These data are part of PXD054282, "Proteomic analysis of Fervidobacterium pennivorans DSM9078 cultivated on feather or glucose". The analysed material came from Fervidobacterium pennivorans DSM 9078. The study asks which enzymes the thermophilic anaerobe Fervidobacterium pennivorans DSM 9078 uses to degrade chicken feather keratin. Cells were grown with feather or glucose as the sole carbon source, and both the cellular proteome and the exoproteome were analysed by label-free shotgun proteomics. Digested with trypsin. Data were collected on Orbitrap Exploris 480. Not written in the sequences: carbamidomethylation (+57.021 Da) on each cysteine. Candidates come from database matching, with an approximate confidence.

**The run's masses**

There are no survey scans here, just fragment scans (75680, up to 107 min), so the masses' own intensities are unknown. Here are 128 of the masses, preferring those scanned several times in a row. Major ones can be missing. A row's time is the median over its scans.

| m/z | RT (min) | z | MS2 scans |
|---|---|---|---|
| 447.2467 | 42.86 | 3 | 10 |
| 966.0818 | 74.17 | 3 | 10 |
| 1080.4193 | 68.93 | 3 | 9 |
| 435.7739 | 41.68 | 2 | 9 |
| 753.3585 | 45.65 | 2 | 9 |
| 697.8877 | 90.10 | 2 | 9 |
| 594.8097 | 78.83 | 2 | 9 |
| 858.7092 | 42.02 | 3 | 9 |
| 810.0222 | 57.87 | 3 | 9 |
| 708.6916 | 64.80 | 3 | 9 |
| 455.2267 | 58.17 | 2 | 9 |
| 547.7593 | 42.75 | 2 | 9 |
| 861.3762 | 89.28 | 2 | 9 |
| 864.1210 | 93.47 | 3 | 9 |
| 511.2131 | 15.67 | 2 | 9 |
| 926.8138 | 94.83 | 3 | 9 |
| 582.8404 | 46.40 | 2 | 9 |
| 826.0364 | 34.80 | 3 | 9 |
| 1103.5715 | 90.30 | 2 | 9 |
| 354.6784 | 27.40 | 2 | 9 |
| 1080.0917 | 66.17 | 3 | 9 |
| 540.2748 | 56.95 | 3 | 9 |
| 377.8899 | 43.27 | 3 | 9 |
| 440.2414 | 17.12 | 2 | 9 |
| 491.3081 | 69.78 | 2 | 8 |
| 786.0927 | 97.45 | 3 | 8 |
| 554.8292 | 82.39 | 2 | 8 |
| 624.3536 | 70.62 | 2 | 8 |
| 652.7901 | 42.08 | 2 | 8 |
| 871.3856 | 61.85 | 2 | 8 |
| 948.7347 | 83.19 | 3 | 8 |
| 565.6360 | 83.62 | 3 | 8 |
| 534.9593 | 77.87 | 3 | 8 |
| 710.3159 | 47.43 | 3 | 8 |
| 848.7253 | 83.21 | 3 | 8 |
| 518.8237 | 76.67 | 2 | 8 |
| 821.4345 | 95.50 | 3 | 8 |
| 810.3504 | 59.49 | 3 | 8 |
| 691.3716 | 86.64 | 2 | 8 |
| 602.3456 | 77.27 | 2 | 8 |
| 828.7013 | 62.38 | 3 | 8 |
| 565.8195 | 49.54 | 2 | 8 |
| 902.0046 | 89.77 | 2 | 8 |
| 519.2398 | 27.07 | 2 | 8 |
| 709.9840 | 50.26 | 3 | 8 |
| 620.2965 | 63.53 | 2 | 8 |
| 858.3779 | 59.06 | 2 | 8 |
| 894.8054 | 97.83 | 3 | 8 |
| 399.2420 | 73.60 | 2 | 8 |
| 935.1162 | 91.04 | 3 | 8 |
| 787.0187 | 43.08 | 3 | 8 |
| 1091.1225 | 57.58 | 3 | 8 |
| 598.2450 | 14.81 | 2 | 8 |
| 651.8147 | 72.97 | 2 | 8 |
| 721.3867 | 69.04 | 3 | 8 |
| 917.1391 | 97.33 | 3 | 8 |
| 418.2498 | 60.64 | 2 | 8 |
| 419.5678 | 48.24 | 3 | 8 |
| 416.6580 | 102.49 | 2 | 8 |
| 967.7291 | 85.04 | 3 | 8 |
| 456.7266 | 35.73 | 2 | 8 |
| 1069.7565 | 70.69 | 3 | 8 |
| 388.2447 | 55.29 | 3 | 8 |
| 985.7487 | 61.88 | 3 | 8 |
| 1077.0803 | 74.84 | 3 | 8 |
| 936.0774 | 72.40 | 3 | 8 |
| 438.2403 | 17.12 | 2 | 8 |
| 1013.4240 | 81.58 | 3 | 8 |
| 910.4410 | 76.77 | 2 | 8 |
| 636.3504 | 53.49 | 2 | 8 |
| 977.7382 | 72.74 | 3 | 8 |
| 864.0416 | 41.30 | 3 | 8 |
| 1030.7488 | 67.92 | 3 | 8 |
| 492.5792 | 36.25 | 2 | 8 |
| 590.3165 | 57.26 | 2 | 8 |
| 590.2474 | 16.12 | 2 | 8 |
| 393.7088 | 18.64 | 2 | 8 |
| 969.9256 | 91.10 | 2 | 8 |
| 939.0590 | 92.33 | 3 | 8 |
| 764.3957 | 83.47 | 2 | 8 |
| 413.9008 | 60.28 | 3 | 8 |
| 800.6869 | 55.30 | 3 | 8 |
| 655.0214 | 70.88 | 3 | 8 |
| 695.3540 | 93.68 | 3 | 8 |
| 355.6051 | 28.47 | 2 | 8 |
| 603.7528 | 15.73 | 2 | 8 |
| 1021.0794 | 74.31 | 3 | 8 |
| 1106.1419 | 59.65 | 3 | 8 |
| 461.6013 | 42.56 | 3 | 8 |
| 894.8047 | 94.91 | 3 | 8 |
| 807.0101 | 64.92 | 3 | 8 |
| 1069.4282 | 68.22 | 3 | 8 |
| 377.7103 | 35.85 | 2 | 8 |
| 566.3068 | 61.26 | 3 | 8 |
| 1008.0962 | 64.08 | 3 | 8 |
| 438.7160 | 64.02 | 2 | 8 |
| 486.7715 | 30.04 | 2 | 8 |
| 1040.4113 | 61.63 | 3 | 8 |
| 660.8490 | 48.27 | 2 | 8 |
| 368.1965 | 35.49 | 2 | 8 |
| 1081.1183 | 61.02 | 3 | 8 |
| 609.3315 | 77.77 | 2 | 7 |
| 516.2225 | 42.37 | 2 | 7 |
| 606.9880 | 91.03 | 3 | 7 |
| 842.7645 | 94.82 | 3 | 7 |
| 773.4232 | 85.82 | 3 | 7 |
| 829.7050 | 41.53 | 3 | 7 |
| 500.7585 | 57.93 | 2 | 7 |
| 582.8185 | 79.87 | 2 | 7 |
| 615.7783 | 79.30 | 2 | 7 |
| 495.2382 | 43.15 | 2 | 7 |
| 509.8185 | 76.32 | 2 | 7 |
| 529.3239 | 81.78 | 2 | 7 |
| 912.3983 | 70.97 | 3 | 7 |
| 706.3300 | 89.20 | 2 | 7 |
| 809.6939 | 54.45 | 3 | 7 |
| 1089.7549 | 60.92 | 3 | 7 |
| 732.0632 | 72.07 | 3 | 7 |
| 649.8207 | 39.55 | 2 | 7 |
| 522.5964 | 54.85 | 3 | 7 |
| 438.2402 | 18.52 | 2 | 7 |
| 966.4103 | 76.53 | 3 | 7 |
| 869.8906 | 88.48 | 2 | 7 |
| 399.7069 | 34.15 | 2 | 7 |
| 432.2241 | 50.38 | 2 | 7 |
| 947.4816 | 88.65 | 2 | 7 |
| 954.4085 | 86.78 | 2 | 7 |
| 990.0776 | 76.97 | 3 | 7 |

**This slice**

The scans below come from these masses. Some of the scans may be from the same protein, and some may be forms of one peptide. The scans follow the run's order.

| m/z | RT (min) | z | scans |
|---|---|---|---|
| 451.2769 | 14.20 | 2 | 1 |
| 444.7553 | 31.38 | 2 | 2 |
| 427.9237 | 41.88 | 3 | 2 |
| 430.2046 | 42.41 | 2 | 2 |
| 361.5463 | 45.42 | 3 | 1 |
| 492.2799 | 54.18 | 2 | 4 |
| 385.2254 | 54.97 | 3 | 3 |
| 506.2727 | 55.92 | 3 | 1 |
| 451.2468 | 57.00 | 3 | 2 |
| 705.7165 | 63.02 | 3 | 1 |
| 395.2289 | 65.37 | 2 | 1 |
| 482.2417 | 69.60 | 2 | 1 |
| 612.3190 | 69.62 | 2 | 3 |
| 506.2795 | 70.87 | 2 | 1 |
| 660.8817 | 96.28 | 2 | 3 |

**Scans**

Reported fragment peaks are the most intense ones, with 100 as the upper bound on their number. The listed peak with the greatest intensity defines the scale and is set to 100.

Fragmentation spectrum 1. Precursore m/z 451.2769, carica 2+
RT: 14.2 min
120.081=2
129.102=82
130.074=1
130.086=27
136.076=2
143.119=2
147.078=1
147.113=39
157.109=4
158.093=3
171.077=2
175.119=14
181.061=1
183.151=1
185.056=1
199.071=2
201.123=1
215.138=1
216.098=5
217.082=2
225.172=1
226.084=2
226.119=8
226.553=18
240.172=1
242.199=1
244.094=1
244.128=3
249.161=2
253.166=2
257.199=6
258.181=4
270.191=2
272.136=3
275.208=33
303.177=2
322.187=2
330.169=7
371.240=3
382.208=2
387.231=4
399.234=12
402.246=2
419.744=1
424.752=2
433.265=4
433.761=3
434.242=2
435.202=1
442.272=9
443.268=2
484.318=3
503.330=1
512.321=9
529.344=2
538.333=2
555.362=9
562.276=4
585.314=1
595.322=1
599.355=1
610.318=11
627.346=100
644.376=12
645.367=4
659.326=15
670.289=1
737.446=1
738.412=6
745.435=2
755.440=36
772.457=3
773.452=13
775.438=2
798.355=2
Assigned peaks: 147.11 [y1], 275.21 [y2], 270.19 [b2], 399.23 [b3], 512.32 [b4], 627.35 [b5], 755.44 [b6], 129.10 [y1-H2O], 130.09 [y1-NH3], 257.20 [y2-H2O], 258.18 [y2-NH3], 253.17 [b2-NH3], 382.21 [b3-NH3], 610.32 [b5-NH3], 738.41 [b6-NH3], 242.20 [a2], 371.24 [a3], 442.27 [prec-H2O²⁺], 244.13 [internal DK]
Candidate sequences:
1. RLELDKK, confident, 98%
Source protein: Carbohydrate ABC transporter substrate-binding protein, CUT1 family (Ferpe_0815, H9UBN8)

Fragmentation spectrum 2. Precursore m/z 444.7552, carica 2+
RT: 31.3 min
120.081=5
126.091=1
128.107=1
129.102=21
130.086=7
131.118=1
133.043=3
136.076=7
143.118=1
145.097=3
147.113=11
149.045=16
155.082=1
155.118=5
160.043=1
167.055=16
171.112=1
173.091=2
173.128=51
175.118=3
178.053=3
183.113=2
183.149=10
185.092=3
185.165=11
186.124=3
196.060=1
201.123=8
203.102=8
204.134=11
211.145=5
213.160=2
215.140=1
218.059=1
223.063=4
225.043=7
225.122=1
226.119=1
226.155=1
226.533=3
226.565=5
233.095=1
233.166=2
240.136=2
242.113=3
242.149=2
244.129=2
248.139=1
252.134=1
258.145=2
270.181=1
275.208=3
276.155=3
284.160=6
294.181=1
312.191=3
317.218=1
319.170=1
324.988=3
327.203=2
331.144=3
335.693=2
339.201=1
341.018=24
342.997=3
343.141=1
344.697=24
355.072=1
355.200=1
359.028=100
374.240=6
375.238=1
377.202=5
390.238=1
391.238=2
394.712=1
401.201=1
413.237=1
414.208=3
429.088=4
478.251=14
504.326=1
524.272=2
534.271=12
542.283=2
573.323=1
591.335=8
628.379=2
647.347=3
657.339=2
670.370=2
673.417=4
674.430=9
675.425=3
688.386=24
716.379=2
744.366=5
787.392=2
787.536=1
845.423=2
Assigned peaks: 147.11 [y1], 276.16 [y2], 377.20 [y3], 478.25 [y4], 591.34 [y5], 688.39 [y6], 344.70 [y6²⁺], 201.12 [b2], 129.10 [y1-H2O], 130.09 [y1-NH3], 258.15 [y2-H2O], 573.32 [y5-H2O], 335.69 [y6-H2O²⁺], 183.11 [b2-H2O], 173.13 [a2], 270.18 [a3], 294.18 [internal PLT-H2O], 312.19 [internal PLT], 413.24 [internal PLTT], 542.28 [internal PLTTE]
Candidate sequences:
1. SLPLTTEK, confident, 99%
Source protein: Carbohydrate ABC transporter substrate-binding protein, CUT1 family (Ferpe_0815, H9UBN8)

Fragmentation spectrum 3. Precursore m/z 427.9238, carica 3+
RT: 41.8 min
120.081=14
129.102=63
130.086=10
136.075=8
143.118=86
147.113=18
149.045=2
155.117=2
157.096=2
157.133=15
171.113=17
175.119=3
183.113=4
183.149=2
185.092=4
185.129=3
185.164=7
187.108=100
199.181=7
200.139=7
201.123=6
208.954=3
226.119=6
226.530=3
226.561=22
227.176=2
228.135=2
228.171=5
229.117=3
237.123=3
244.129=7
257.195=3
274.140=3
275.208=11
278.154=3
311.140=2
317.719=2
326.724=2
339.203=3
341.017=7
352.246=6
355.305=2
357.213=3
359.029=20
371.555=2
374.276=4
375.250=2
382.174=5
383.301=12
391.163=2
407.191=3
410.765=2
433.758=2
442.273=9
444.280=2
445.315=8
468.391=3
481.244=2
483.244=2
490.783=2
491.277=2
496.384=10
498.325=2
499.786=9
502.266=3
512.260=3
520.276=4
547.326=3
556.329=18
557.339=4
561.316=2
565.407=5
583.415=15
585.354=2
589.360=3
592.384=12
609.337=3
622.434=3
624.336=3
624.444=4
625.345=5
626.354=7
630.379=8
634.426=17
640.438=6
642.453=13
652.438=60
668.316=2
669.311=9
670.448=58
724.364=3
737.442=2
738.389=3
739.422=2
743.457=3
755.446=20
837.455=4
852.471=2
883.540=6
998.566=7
Assigned peaks: 147.11 [y1], 275.21 [y2], 374.28 [y3], 445.32 [y4], 592.38 [y5], 755.45 [y6], 883.54 [y7], 442.27 [y7²⁺], 998.57 [y8], 499.79 [y8²⁺], 556.33 [y9²⁺], 171.11 [b2], 837.46 [b7], 129.10 [y1-H2O], 130.09 [y1-NH3], 257.20 [y2-H2O], 433.76 [y7-NH3²⁺], 490.78 [y8-H2O²⁺], 491.28 [y8-NH3²⁺], 547.33 [y9-H2O²⁺], 143.12 [a2], 357.21 [internal LDK], 382.17 [internal YFA], 407.19 [internal DKY], 481.24 [internal YFAV], 520.28 [internal LDKY], 120.08 [imm. F], 136.08 [imm. Y]
Candidate sequences:
1. AVLDKYFAVKK, confident, 99%
Source protein: Carbohydrate ABC transporter substrate-binding protein, CUT1 family (Ferpe_0815, H9UBN8)

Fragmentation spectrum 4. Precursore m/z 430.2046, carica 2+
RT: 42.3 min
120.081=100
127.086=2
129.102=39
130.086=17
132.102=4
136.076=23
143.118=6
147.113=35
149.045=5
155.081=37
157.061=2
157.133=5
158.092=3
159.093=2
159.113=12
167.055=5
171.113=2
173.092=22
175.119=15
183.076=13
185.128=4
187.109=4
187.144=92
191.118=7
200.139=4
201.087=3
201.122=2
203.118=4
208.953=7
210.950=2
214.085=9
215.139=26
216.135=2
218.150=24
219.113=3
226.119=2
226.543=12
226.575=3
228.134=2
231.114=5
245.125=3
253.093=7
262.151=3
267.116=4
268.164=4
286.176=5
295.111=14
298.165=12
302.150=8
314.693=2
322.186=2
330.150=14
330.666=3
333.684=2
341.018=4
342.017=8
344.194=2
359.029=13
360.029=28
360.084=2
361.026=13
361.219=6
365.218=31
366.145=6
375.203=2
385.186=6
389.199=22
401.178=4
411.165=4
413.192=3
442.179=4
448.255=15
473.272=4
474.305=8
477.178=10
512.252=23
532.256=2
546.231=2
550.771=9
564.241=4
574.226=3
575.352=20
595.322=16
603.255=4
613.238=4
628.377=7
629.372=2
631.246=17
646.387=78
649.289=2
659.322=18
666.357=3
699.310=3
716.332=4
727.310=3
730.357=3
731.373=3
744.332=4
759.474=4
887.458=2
Assigned peaks: 147.11 [y1], 218.15 [y2], 365.22 [y3], 512.25 [y4], 659.32 [y5], 730.36 [y6], 201.09 [b2], 129.10 [y1-H2O], 130.09 [y1-NH3], 200.14 [y2-H2O], 201.12 [y2-NH3], 448.26 [y4-CH4SO], 595.32 [y5-CH4SO], 666.36 [y6-CH4SO], 183.08 [b2-H2O], 477.18 [b4-H2O], 173.09 [a2], 366.15 [internal AFM[Oxidation]], 442.18 [internal FM[Oxidation]F], 120.08 [imm. F]
Candidate sequences:
1. EAFM[Oxidation]FAK, confident, 99%
Source protein: Carbohydrate ABC transporter substrate-binding protein, CUT1 family (Ferpe_0815, H9UBN8)

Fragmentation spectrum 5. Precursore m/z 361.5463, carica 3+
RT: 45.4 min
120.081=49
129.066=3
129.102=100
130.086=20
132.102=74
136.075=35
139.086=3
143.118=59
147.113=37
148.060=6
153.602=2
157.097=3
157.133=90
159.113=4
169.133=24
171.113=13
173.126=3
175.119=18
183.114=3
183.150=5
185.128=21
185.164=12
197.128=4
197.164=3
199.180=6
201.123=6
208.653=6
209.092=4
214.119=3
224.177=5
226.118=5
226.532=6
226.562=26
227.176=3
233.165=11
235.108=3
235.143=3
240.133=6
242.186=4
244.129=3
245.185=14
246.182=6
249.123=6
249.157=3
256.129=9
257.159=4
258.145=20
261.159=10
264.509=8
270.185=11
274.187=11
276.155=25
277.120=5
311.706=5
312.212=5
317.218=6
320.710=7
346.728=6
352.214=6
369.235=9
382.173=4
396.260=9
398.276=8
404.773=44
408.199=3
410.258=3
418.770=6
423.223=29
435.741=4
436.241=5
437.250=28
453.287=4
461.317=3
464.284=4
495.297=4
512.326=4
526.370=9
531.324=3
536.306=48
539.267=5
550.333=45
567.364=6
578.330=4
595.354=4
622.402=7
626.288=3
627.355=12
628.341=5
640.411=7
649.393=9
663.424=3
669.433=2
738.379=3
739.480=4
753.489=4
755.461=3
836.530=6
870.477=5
Assigned peaks: 147.11 [y1], 246.18 [y2], 317.22 [y3], 159.11 [y3²⁺], 464.28 [y4], 627.36 [y5], 870.48 [y7], 435.74 [y7²⁺], 129.10 [y1-H2O], 130.09 [y1-NH3], 185.16 [a2], 120.08 [imm. F], 136.08 [imm. Y]
Candidate sequences:
1. VLDKYFAVK, likely, 80%
Source protein: Carbohydrate ABC transporter substrate-binding protein, CUT1 family (Ferpe_0815, H9UBN8), if the peptide is right

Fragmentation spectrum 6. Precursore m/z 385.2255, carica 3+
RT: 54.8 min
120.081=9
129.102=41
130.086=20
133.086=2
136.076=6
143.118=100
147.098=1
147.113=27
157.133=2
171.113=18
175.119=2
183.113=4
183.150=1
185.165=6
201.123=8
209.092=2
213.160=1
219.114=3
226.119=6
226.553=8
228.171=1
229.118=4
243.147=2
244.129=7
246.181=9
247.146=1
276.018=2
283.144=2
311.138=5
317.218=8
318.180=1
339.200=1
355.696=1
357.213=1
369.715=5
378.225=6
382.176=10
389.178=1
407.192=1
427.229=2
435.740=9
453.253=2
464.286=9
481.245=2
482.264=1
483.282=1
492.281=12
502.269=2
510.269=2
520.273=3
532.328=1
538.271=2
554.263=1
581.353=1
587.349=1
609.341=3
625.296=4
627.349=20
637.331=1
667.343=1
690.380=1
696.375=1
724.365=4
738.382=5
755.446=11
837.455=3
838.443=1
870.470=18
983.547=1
Compared with scan 3, this peptide measures about 128.09 Da lighter. Shared peaks include that scan's b2, b7 and y1. Shifted by that mass: that scan's y3 to 246.18 (y2 here), y4 to 317.22 (y3 here), y5 to 464.29 (y4 here), y6 to 627.35 (y5 here), y7 to 755.45 (y6 here).
Assigned peaks: 147.11 [y1], 246.18 [y2], 317.22 [y3], 464.29 [y4], 627.35 [y5], 755.45 [y6], 378.23 [y6²⁺], 870.47 [y7], 435.74 [y7²⁺], 983.55 [y8], 492.28 [y8²⁺], 171.11 [b2], 690.38 [b6], 837.46 [b7], 129.10 [y1-H2O], 130.09 [y1-NH3], 228.17 [y2-H2O], 369.72 [y6-NH3²⁺], 427.23 [y7-NH3²⁺], 143.12 [a2], 185.17 [internal VL-CO], 201.12 [internal LD-CO], 213.16 [internal VL], 219.11 [internal FA], 229.12 [internal LD], 244.13 [internal DK], 283.14 [internal YF-CO], 311.14 [internal YF], 318.18 [internal FAV], 357.21 [internal LDK], 382.18 [internal YFA], 407.19 [internal DKY], 481.25 [internal YFAV], 510.27 [internal KYFA], 520.27 [internal LDKY], 554.26 [internal DKYF], 120.08 [imm. F], 136.08 [imm. Y]
Candidate sequences:
1. AVLDKYFAVK, confident, 99%
Source protein: Carbohydrate ABC transporter substrate-binding protein, CUT1 family (Ferpe_0815, H9UBN8)

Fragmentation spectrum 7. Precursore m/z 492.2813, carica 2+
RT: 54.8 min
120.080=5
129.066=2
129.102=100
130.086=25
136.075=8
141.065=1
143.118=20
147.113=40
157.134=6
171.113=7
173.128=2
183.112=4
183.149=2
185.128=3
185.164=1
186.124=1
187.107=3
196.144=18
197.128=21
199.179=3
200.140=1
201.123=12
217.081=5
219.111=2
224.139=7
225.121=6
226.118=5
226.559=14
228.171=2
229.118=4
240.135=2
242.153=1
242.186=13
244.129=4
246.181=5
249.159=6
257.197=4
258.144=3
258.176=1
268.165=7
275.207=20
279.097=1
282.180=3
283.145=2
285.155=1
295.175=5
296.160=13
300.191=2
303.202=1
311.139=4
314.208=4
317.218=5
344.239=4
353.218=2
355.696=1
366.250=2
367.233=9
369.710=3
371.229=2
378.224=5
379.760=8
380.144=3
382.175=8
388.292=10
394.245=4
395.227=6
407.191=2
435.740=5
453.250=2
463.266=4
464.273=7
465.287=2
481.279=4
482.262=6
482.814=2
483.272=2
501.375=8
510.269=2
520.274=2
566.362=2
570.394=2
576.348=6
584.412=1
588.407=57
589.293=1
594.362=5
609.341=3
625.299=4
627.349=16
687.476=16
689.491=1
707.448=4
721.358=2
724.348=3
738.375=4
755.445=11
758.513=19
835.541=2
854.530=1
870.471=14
Relative to scan 6, this peptide measures about 170.11 Da lighter. The peaks in common include that scan's y1, y2, y3, y5, y6, y6²⁺, y7 and y7²⁺. Moved by the same mass: scan 6's b6 to 520.27 (b4 here).
Assigned peaks: 147.11 [y1], 246.18 [y2], 317.22 [y3], 627.35 [y5], 755.45 [y6], 378.22 [y6²⁺], 870.47 [y7], 435.74 [y7²⁺], 229.12 [b2], 520.27 [b4], 738.38 [b6], 129.10 [y1-H2O], 130.09 [y1-NH3], 228.17 [y2-H2O], 300.19 [y3-NH3], 369.71 [y6-NH3²⁺], 721.36 [b6-NH3], 201.12 [a2], 483.27 [prec-H2O²⁺], 382.18 [internal YFA], 407.19 [internal DKY], 510.27 [internal KYFA], 120.08 [imm. F], 136.08 [imm. Y]
Candidate sequences:
1. LDKYFAVK, confident, 99%
Source protein: Carbohydrate ABC transporter substrate-binding protein, CUT1 family (Ferpe_0815, H9UBN8)

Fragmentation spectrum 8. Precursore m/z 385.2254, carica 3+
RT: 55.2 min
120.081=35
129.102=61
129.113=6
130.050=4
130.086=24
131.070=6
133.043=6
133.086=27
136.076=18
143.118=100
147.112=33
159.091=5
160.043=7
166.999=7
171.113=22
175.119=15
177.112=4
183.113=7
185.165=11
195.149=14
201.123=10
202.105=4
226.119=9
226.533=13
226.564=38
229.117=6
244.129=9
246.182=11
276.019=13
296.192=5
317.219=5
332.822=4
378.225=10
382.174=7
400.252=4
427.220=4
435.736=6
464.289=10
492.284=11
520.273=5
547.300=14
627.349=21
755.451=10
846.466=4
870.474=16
The same precursor as scan 6 and at about the same time. The peaks in common include that scan's y3, y4, y5, y6, y6²⁺, y7, y7²⁺ and y8²⁺.
Assigned peaks: 147.11 [y1], 246.18 [y2], 317.22 [y3], 464.29 [y4], 627.35 [y5], 755.45 [y6], 378.23 [y6²⁺], 870.47 [y7], 435.74 [y7²⁺], 492.28 [y8²⁺], 171.11 [b2], 129.10 [y1-H2O], 130.09 [y1-NH3], 427.22 [y7-NH3²⁺], 143.12 [a2], 201.12 [internal LD-CO], 229.12 [internal LD], 244.13 [internal DK], 382.17 [internal YFA], 120.08 [imm. F], 136.08 [imm. Y]
Candidate sequences:
1. AVLDKYFAVK, confident, 99%
Source protein: Carbohydrate ABC transporter substrate-binding protein, CUT1 family (Ferpe_0815, H9UBN8)

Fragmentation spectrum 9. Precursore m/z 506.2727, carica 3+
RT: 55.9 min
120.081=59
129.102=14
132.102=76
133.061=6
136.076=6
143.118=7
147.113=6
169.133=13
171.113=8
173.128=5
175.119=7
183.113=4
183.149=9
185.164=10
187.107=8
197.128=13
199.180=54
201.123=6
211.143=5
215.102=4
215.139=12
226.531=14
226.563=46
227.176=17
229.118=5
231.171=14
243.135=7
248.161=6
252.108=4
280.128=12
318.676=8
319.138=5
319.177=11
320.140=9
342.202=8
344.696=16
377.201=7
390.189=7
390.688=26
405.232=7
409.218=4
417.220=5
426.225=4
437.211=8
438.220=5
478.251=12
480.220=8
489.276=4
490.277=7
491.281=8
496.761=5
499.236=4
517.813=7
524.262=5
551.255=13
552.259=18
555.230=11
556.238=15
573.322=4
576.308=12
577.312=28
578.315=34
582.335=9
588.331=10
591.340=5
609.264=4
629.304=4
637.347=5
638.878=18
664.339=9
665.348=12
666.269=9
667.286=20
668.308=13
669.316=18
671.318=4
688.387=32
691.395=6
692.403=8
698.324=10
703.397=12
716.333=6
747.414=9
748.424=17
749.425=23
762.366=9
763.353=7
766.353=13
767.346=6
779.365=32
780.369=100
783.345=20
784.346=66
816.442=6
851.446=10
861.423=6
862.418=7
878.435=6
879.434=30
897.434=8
Relative to scan 2, the neutral mass is about 628.30 Da heavier. The peaks in common include that scan's y1, y3, y4, y5, y6 and y6²⁺.
Assigned peaks: 147.11 [y1], 377.20 [y3], 478.25 [y4], 591.34 [y5], 688.39 [y6], 344.70 [y6²⁺], 573.32 [y10²⁺], 629.30 [b5], 716.33 [b6], 129.10 [y1-H2O], 698.32 [b6-H2O]
Candidate sequences:
1. KNEWASLPLTTEK, probable, 90%
Source protein: Carbohydrate ABC transporter substrate-binding protein, CUT1 family (Ferpe_0815, H9UBN8)

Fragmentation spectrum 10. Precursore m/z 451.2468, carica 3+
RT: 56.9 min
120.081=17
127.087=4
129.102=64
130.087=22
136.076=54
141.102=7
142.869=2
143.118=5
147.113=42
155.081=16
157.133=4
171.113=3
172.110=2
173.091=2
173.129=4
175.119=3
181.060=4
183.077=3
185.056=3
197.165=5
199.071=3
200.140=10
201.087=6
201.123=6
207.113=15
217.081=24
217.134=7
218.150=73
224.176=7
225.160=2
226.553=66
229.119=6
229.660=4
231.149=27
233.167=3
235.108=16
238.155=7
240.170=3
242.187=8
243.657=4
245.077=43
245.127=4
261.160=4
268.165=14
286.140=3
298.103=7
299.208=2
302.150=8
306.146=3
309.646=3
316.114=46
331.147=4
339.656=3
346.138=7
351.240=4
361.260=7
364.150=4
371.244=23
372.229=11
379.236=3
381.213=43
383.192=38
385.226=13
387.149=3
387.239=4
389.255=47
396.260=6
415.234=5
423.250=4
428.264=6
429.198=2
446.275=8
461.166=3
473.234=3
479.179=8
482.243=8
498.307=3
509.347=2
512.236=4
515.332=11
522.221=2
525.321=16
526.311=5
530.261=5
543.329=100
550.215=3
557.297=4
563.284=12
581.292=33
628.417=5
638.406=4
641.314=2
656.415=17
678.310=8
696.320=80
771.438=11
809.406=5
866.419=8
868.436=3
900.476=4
Assigned peaks: 147.11 [y1], 218.15 [y2], 381.21 [y3], 581.29 [y5], 696.32 [y6], 809.41 [y7], 866.42 [y8], 482.24 [y9²⁺], 242.19 [b2], 389.26 [b3], 243.66 [b4²⁺], 543.33 [b5], 656.42 [b6], 771.44 [b7], 900.48 [b8], 129.10 [y1-H2O], 130.09 [y1-NH3], 200.14 [y2-H2O], 201.12 [y2-NH3], 563.28 [y5-H2O], 678.31 [y6-H2O], 339.66 [y6-H2O²⁺], 473.23 [y9-H2O²⁺], 224.18 [b2-H2O], 225.16 [b2-NH3], 371.24 [b3-H2O], 372.23 [b3-NH3], 525.32 [b5-H2O], 638.41 [b6-H2O], 361.26 [a3], 515.33 [a5], 628.42 [a6], 127.09 [internal PG-CO], 143.12 [internal GL-CO], 155.08 [internal PG], 171.11 [internal GL], 173.09 [internal EA-CO], 183.08 [internal EA-H2O], 201.09 [internal EA], 207.11 [internal AY-CO], 217.08 [internal DE-CO], 217.13 [internal FP-CO], 229.12 [internal LD], 233.17 [internal LF-CO], 235.11 [internal AY], 245.08 [internal DE], 245.13 [internal FP], 261.16 [internal LF], 268.17 [internal PGL], 286.14 [internal GLD], 298.10 [internal DEA-H2O], 302.15 [internal FPG], 306.15 [internal AYA], 316.11 [internal DEA], 346.14 [internal EAY-H2O], 364.15 [internal EAY], 383.19 [internal PGLD], 415.23 [internal LFPG], 429.20 [internal LDEA], 479.18 [internal DEAY], 512.24 [internal PGLDE], 120.08 [imm. F], 136.08 [imm. Y]
Candidate sequences:
1. KLFPGLDEAYAK, confident, 99%
Source protein: Carbohydrate ABC transporter substrate-binding protein, CUT1 family (Ferpe_0815, H9UBN8)

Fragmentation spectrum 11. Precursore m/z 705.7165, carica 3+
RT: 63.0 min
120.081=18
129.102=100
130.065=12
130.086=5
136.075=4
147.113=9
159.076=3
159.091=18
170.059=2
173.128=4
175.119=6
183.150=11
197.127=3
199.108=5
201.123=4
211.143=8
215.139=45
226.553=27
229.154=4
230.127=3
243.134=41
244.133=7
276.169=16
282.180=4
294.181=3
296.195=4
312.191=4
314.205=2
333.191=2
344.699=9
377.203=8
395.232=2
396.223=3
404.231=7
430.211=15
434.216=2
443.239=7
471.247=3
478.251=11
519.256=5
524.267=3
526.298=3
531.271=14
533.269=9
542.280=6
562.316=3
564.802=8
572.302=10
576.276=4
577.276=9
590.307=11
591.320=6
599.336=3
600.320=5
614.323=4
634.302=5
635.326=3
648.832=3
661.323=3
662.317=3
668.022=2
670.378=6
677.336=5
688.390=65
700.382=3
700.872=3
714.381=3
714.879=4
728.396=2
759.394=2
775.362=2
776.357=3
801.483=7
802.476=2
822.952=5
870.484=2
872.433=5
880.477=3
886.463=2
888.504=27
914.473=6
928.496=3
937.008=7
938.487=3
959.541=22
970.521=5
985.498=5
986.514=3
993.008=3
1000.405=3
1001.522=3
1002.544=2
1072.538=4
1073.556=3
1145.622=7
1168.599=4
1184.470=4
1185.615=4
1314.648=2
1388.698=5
Compared with scan 9, this peptide measures about 598.33 Da heavier. Recurring here: that scan's y1, y3, y4, y6 and y6²⁺.
Assigned peaks: 147.11 [y1], 377.20 [y3], 478.25 [y4], 688.39 [y6], 344.70 [y6²⁺], 888.50 [y8], 959.54 [y9], 1145.62 [y10], 1388.70 [y12], 822.95 [y14²⁺], 937.01 [y16²⁺], 1001.52 [y17²⁺], 668.02 [y17³⁺], 243.13 [b2], 471.25 [b4], 599.34 [b5], 970.52 [b8], 614.32 [b10²⁺], 714.38 [b12²⁺], 129.10 [y1-H2O], 130.09 [y1-NH3], 670.38 [y6-H2O], 564.80 [y10-NH3²⁺], 928.50 [y16-NH3²⁺], 993.01 [y17-NH3²⁺], 648.83 [b11-H2O²⁺], 215.14 [a2], 159.08 [internal AS], 173.13 [internal SL-CO], 183.15 [internal LP-CO], 201.12 [internal SL], 211.14 [internal LP], 294.18 [internal PLT-H2O], 312.19 [internal PLT], 542.28 [internal PLTTE], 159.09 [imm. W], 714.88 [b12²⁺ isotope]
Candidate sequences:
1. LELDKKNEWASLPLTTEK, confident, 99%
Source protein: Carbohydrate ABC transporter substrate-binding protein, CUT1 family (Ferpe_0815, H9UBN8)

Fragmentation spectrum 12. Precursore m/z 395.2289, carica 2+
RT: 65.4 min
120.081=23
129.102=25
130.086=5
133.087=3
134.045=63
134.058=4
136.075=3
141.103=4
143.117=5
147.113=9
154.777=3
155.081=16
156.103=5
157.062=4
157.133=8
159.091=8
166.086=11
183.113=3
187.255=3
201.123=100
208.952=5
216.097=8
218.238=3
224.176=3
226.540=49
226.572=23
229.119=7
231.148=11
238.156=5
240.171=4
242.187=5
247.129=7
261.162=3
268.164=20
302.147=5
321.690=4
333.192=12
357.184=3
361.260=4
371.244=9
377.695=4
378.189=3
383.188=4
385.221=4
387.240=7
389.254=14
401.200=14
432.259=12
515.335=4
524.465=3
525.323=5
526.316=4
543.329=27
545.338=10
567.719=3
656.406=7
Relative to scan 10, the neutral mass is about 562.28 Da lighter. The peaks in common include that scan's b2, b3, b5 and b6. Shifted by that mass: scan 10's y6 to 134.05 (y1 here), y7 to 247.13 (y2 here).
Assigned peaks: 134.05 [y1], 247.13 [y2], 401.20 [y4], 242.19 [b2], 389.25 [b3], 543.33 [b5], 656.41 [b6], 229.12 [y2-H2O], 383.19 [y4-H2O], 224.18 [b2-H2O], 371.24 [b3-H2O], 525.32 [b5-H2O], 361.26 [a3], 515.34 [a5], 268.16 [internal PGL], 302.15 [internal FPG], 120.08 [imm. F]
Candidate sequences:
1. KLFPGLD, probable, 85%
Source protein: Carbohydrate ABC transporter substrate-binding protein, CUT1 family (Ferpe_0815, H9UBN8)

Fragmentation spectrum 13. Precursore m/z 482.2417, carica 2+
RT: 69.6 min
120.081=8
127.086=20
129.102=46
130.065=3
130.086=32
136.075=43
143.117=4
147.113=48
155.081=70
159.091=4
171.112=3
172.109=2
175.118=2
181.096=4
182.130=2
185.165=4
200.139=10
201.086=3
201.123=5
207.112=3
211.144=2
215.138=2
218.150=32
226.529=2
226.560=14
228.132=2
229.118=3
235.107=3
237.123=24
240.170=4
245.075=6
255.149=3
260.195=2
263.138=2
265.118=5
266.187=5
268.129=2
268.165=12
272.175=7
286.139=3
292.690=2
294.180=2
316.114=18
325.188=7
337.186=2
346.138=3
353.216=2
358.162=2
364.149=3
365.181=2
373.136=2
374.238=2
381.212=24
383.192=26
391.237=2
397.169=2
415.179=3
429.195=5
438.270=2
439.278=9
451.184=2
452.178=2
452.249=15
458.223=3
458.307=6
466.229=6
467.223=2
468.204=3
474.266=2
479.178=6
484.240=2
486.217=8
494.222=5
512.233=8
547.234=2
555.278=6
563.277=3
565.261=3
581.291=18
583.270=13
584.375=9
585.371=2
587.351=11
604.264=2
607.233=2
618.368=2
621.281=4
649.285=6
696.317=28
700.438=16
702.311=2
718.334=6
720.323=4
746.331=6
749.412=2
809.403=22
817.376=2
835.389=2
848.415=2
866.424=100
Compared with scan 10, the neutral mass is about 388.25 Da lighter. Shared peaks include that scan's y1, y2, y3, y5, y6, y7 and y8. Moved by the same mass: scan 10's b5 to 155.08 (b2 here), b6 to 268.17 (b3 here), b7 to 383.19 (b4 here), b8 to 512.23 (b5 here).
Assigned peaks: 147.11 [y1], 218.15 [y2], 381.21 [y3], 452.25 [y4], 581.29 [y5], 696.32 [y6], 809.40 [y7], 866.42 [y8], 155.08 [b2], 268.17 [b3], 383.19 [b4], 512.23 [b5], 583.27 [b6], 746.33 [b7], 817.38 [b8], 129.10 [y1-H2O], 130.09 [y1-NH3], 200.14 [y2-H2O], 201.12 [y2-NH3], 563.28 [y5-H2O], 848.42 [y8-H2O], 365.18 [b4-H2O], 494.22 [b5-H2O], 565.26 [b6-H2O], 127.09 [a2], 240.17 [a3], 484.24 [a5], 555.28 [a6], 718.33 [a7], 143.12 [internal GL-CO], 171.11 [internal GL], 201.09 [internal EA], 207.11 [internal AY-CO], 229.12 [internal LD], 235.11 [internal AY], 245.08 [internal DE], 286.14 [internal GLD], 316.11 [internal DEA], 346.14 [internal EAY-H2O], 358.16 [internal LDE], 364.15 [internal EAY], 415.18 [internal GLDE], 429.20 [internal LDEA], 479.18 [internal DEAY], 136.08 [imm. Y]
Candidate sequences:
1. PGLDEAYAK, confident, 99%
Source protein: Carbohydrate ABC transporter substrate-binding protein, CUT1 family (Ferpe_0815, H9UBN8)

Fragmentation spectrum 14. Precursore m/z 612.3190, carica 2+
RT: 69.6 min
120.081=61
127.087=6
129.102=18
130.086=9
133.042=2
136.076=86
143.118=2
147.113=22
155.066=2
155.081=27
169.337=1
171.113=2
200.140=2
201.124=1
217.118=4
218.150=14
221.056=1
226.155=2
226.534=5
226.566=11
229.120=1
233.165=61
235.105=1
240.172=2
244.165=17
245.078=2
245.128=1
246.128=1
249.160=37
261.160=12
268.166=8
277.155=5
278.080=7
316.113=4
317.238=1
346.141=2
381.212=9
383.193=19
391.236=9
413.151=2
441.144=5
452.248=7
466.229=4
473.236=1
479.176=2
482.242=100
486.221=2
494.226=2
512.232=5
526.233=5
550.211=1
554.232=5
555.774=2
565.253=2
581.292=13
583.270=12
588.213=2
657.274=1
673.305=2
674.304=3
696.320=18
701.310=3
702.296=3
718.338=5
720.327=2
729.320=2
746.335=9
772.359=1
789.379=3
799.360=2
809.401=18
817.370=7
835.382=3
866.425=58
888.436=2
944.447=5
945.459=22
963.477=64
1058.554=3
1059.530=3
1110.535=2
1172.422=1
Compared with scan 10, this peptide measures about 128.10 Da lighter. Shared peaks include scan 10's y1, y2, y3, y5, y6, y7, y8 and y9²⁺. Moved by the same mass: that scan's b3 to 261.16 (b2 here).
Assigned peaks: 147.11 [y1], 218.15 [y2], 381.21 [y3], 452.25 [y4], 581.29 [y5], 696.32 [y6], 809.40 [y7], 866.43 [y8], 963.48 [y9], 482.24 [y9²⁺], 1110.54 [y10], 555.77 [y10²⁺], 261.16 [b2], 129.10 [y1-H2O], 130.09 [y1-NH3], 200.14 [y2-H2O], 201.12 [y2-NH3], 945.46 [y9-H2O], 473.24 [y9-H2O²⁺], 233.17 [a2], 127.09 [internal PG-CO], 143.12 [internal GL-CO], 155.08 [internal PG], 171.11 [internal GL], 229.12 [internal LD], 235.11 [internal AY], 245.08 [internal DE], 245.13 [internal FP], 268.17 [internal PGL], 316.11 [internal DEA], 383.19 [internal PGLD], 479.18 [internal DEAY], 512.23 [internal PGLDE], 583.27 [internal PGLDEA], 120.08 [imm. F], 136.08 [imm. Y]
Candidate sequences:
1. LFPGLDEAYAK, confident, 99%
Source protein: Carbohydrate ABC transporter substrate-binding protein, CUT1 family (Ferpe_0815, H9UBN8)

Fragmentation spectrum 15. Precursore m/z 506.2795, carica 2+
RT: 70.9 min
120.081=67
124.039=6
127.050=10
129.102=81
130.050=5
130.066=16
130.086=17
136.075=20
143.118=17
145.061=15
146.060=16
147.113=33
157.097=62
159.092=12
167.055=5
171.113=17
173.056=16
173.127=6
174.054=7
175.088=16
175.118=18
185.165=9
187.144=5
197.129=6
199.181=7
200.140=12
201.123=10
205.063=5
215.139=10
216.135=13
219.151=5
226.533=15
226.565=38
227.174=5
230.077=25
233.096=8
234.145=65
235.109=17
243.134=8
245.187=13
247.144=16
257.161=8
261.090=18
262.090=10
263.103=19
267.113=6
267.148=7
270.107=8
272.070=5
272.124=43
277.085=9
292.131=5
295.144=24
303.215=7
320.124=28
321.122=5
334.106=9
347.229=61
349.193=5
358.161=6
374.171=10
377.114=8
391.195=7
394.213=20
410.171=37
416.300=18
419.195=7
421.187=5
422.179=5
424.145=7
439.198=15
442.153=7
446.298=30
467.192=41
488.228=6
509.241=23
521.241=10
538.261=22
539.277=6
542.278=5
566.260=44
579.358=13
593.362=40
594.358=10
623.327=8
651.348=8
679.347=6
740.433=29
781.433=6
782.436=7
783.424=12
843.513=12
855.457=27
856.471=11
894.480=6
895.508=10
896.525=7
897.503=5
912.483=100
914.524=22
Assigned peaks: 147.11 [y1], 234.15 [y2], 347.23 [y3], 446.30 [y4], 593.36 [y5], 740.43 [y6], 855.46 [y7], 912.48 [y8], 157.10 [b2], 272.12 [b3], 419.20 [b4], 566.26 [b5], 130.09 [y1-NH3], 216.14 [y2-H2O], 215.14 [y4-NH3²⁺], 129.10 [a2], 391.20 [a4], 145.06 [internal GD-CO], 173.06 [internal GD], 173.13 [internal IS-CO], 201.12 [internal IS], 219.15 [internal FV-CO], 235.11 [internal DF-CO], 247.14 [internal FV], 263.10 [internal DF], 267.15 [internal FF-CO], 295.14 [internal FF], 320.12 [internal GDF], 394.21 [internal FFV], 410.17 [internal DFF], 467.19 [internal GDFF], 509.24 [internal DFFV], 120.08 [imm. F]
Candidate sequences:
1. VGDFFVISK, confident, 99%
Source protein: Carbohydrate ABC transporter substrate-binding protein, CUT1 family (Ferpe_0815, H9UBN8)

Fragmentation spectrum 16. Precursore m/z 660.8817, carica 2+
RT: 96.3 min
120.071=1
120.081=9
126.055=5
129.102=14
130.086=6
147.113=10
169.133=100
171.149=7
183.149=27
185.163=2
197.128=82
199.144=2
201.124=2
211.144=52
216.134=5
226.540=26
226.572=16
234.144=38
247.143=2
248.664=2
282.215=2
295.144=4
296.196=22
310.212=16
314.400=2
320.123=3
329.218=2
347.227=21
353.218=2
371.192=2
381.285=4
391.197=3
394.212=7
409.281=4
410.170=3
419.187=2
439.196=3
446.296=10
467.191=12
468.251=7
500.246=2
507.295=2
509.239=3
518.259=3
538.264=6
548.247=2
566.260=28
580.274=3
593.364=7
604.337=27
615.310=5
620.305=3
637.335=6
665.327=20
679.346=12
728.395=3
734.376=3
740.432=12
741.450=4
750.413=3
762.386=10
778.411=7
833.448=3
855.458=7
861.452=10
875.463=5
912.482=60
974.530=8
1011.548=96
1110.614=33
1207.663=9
Relative to scan 15, the neutral mass is about 309.20 Da heavier. Shared peaks include that scan's y1, y2, y3, y4, y5, y6, y7 and y8. Moved by the same mass: that scan's b4 to 728.40 (b7 here), b5 to 875.46 (b8 here).
Assigned peaks: 147.11 [y1], 234.14 [y2], 347.23 [y3], 446.30 [y4], 593.36 [y5], 740.43 [y6], 855.46 [y7], 912.48 [y8], 1011.55 [y9], 1110.61 [y10], 1207.66 [y11], 604.34 [y11²⁺], 211.14 [b2], 310.21 [b3], 409.28 [b4], 728.40 [b7], 875.46 [b8], 974.53 [b9], 129.10 [y1-H2O], 130.09 [y1-NH3], 216.13 [y2-H2O], 329.22 [y3-H2O], 183.15 [a2], 282.22 [a3], 381.29 [a4], 169.13 [internal PV-CO], 171.15 [internal VV-CO], 197.13 [internal PV], 199.14 [internal VV], 201.12 [internal IS], 247.14 [internal FV], 295.14 [internal FF], 296.20 [internal PVV], 320.12 [internal GDF], 353.22 [internal PVVG], 371.19 [internal VVGD], 394.21 [internal FFV], 410.17 [internal DFF], 467.19 [internal GDFF], 507.30 [internal FFVI], 509.24 [internal DFFV], 615.31 [internal PVVGDF], 120.08 [imm. F]
Candidate sequences:
1. IPVVGDFFVISK, confident, 99%
Source protein: Carbohydrate ABC transporter substrate-binding protein, CUT1 family (Ferpe_0815, H9UBN8)

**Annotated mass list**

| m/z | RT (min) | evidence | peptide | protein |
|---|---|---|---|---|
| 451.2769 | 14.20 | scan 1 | RLELDKK | Carbohydrate ABC transporter substrate-binding protein, CUT1 family (H9UBN8) |
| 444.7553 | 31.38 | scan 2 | SLPLTTEK | Carbohydrate ABC transporter substrate-binding protein, CUT1 family (H9UBN8) |
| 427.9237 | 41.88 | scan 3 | AVLDKYFAVKK | Carbohydrate ABC transporter substrate-binding protein, CUT1 family (H9UBN8) |
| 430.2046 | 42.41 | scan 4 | EAFM[Oxidation]FAK | Carbohydrate ABC transporter substrate-binding protein, CUT1 family (H9UBN8) |
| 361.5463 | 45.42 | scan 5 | VLDKYFAVK (uncertain) | Carbohydrate ABC transporter substrate-binding protein, CUT1 family (H9UBN8), if the peptide is right |
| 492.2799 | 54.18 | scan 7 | LDKYFAVK | Carbohydrate ABC transporter substrate-binding protein, CUT1 family (H9UBN8) |
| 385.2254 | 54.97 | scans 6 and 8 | AVLDKYFAVK | Carbohydrate ABC transporter substrate-binding protein, CUT1 family (H9UBN8) |
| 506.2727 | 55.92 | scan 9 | KNEWASLPLTTEK | Carbohydrate ABC transporter substrate-binding protein, CUT1 family (H9UBN8) |
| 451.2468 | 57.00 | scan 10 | KLFPGLDEAYAK | Carbohydrate ABC transporter substrate-binding protein, CUT1 family (H9UBN8) |
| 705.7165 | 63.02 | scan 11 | LELDKKNEWASLPLTTEK | Carbohydrate ABC transporter substrate-binding protein, CUT1 family (H9UBN8) |
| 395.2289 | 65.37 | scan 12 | KLFPGLD | Carbohydrate ABC transporter substrate-binding protein, CUT1 family (H9UBN8) |
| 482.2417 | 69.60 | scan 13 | PGLDEAYAK | Carbohydrate ABC transporter substrate-binding protein, CUT1 family (H9UBN8) |
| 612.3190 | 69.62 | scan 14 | LFPGLDEAYAK | Carbohydrate ABC transporter substrate-binding protein, CUT1 family (H9UBN8) |
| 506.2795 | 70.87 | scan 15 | VGDFFVISK | Carbohydrate ABC transporter substrate-binding protein, CUT1 family (H9UBN8) |
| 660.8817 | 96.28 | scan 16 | IPVVGDFFVISK | Carbohydrate ABC transporter substrate-binding protein, CUT1 family (H9UBN8) |

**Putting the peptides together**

- Scans 1, 2, 3, 4, 6, 7, 8, 9, 10, 11, 12, 13, 14, 15 and 16: 14 peptides of Carbohydrate ABC transporter substrate-binding protein, CUT1 family (Ferpe_0815, H9UBN8). These scans cover residues 281-292, 299-305 and 317-357 of its 434 residues. Scan 5 may belong here too.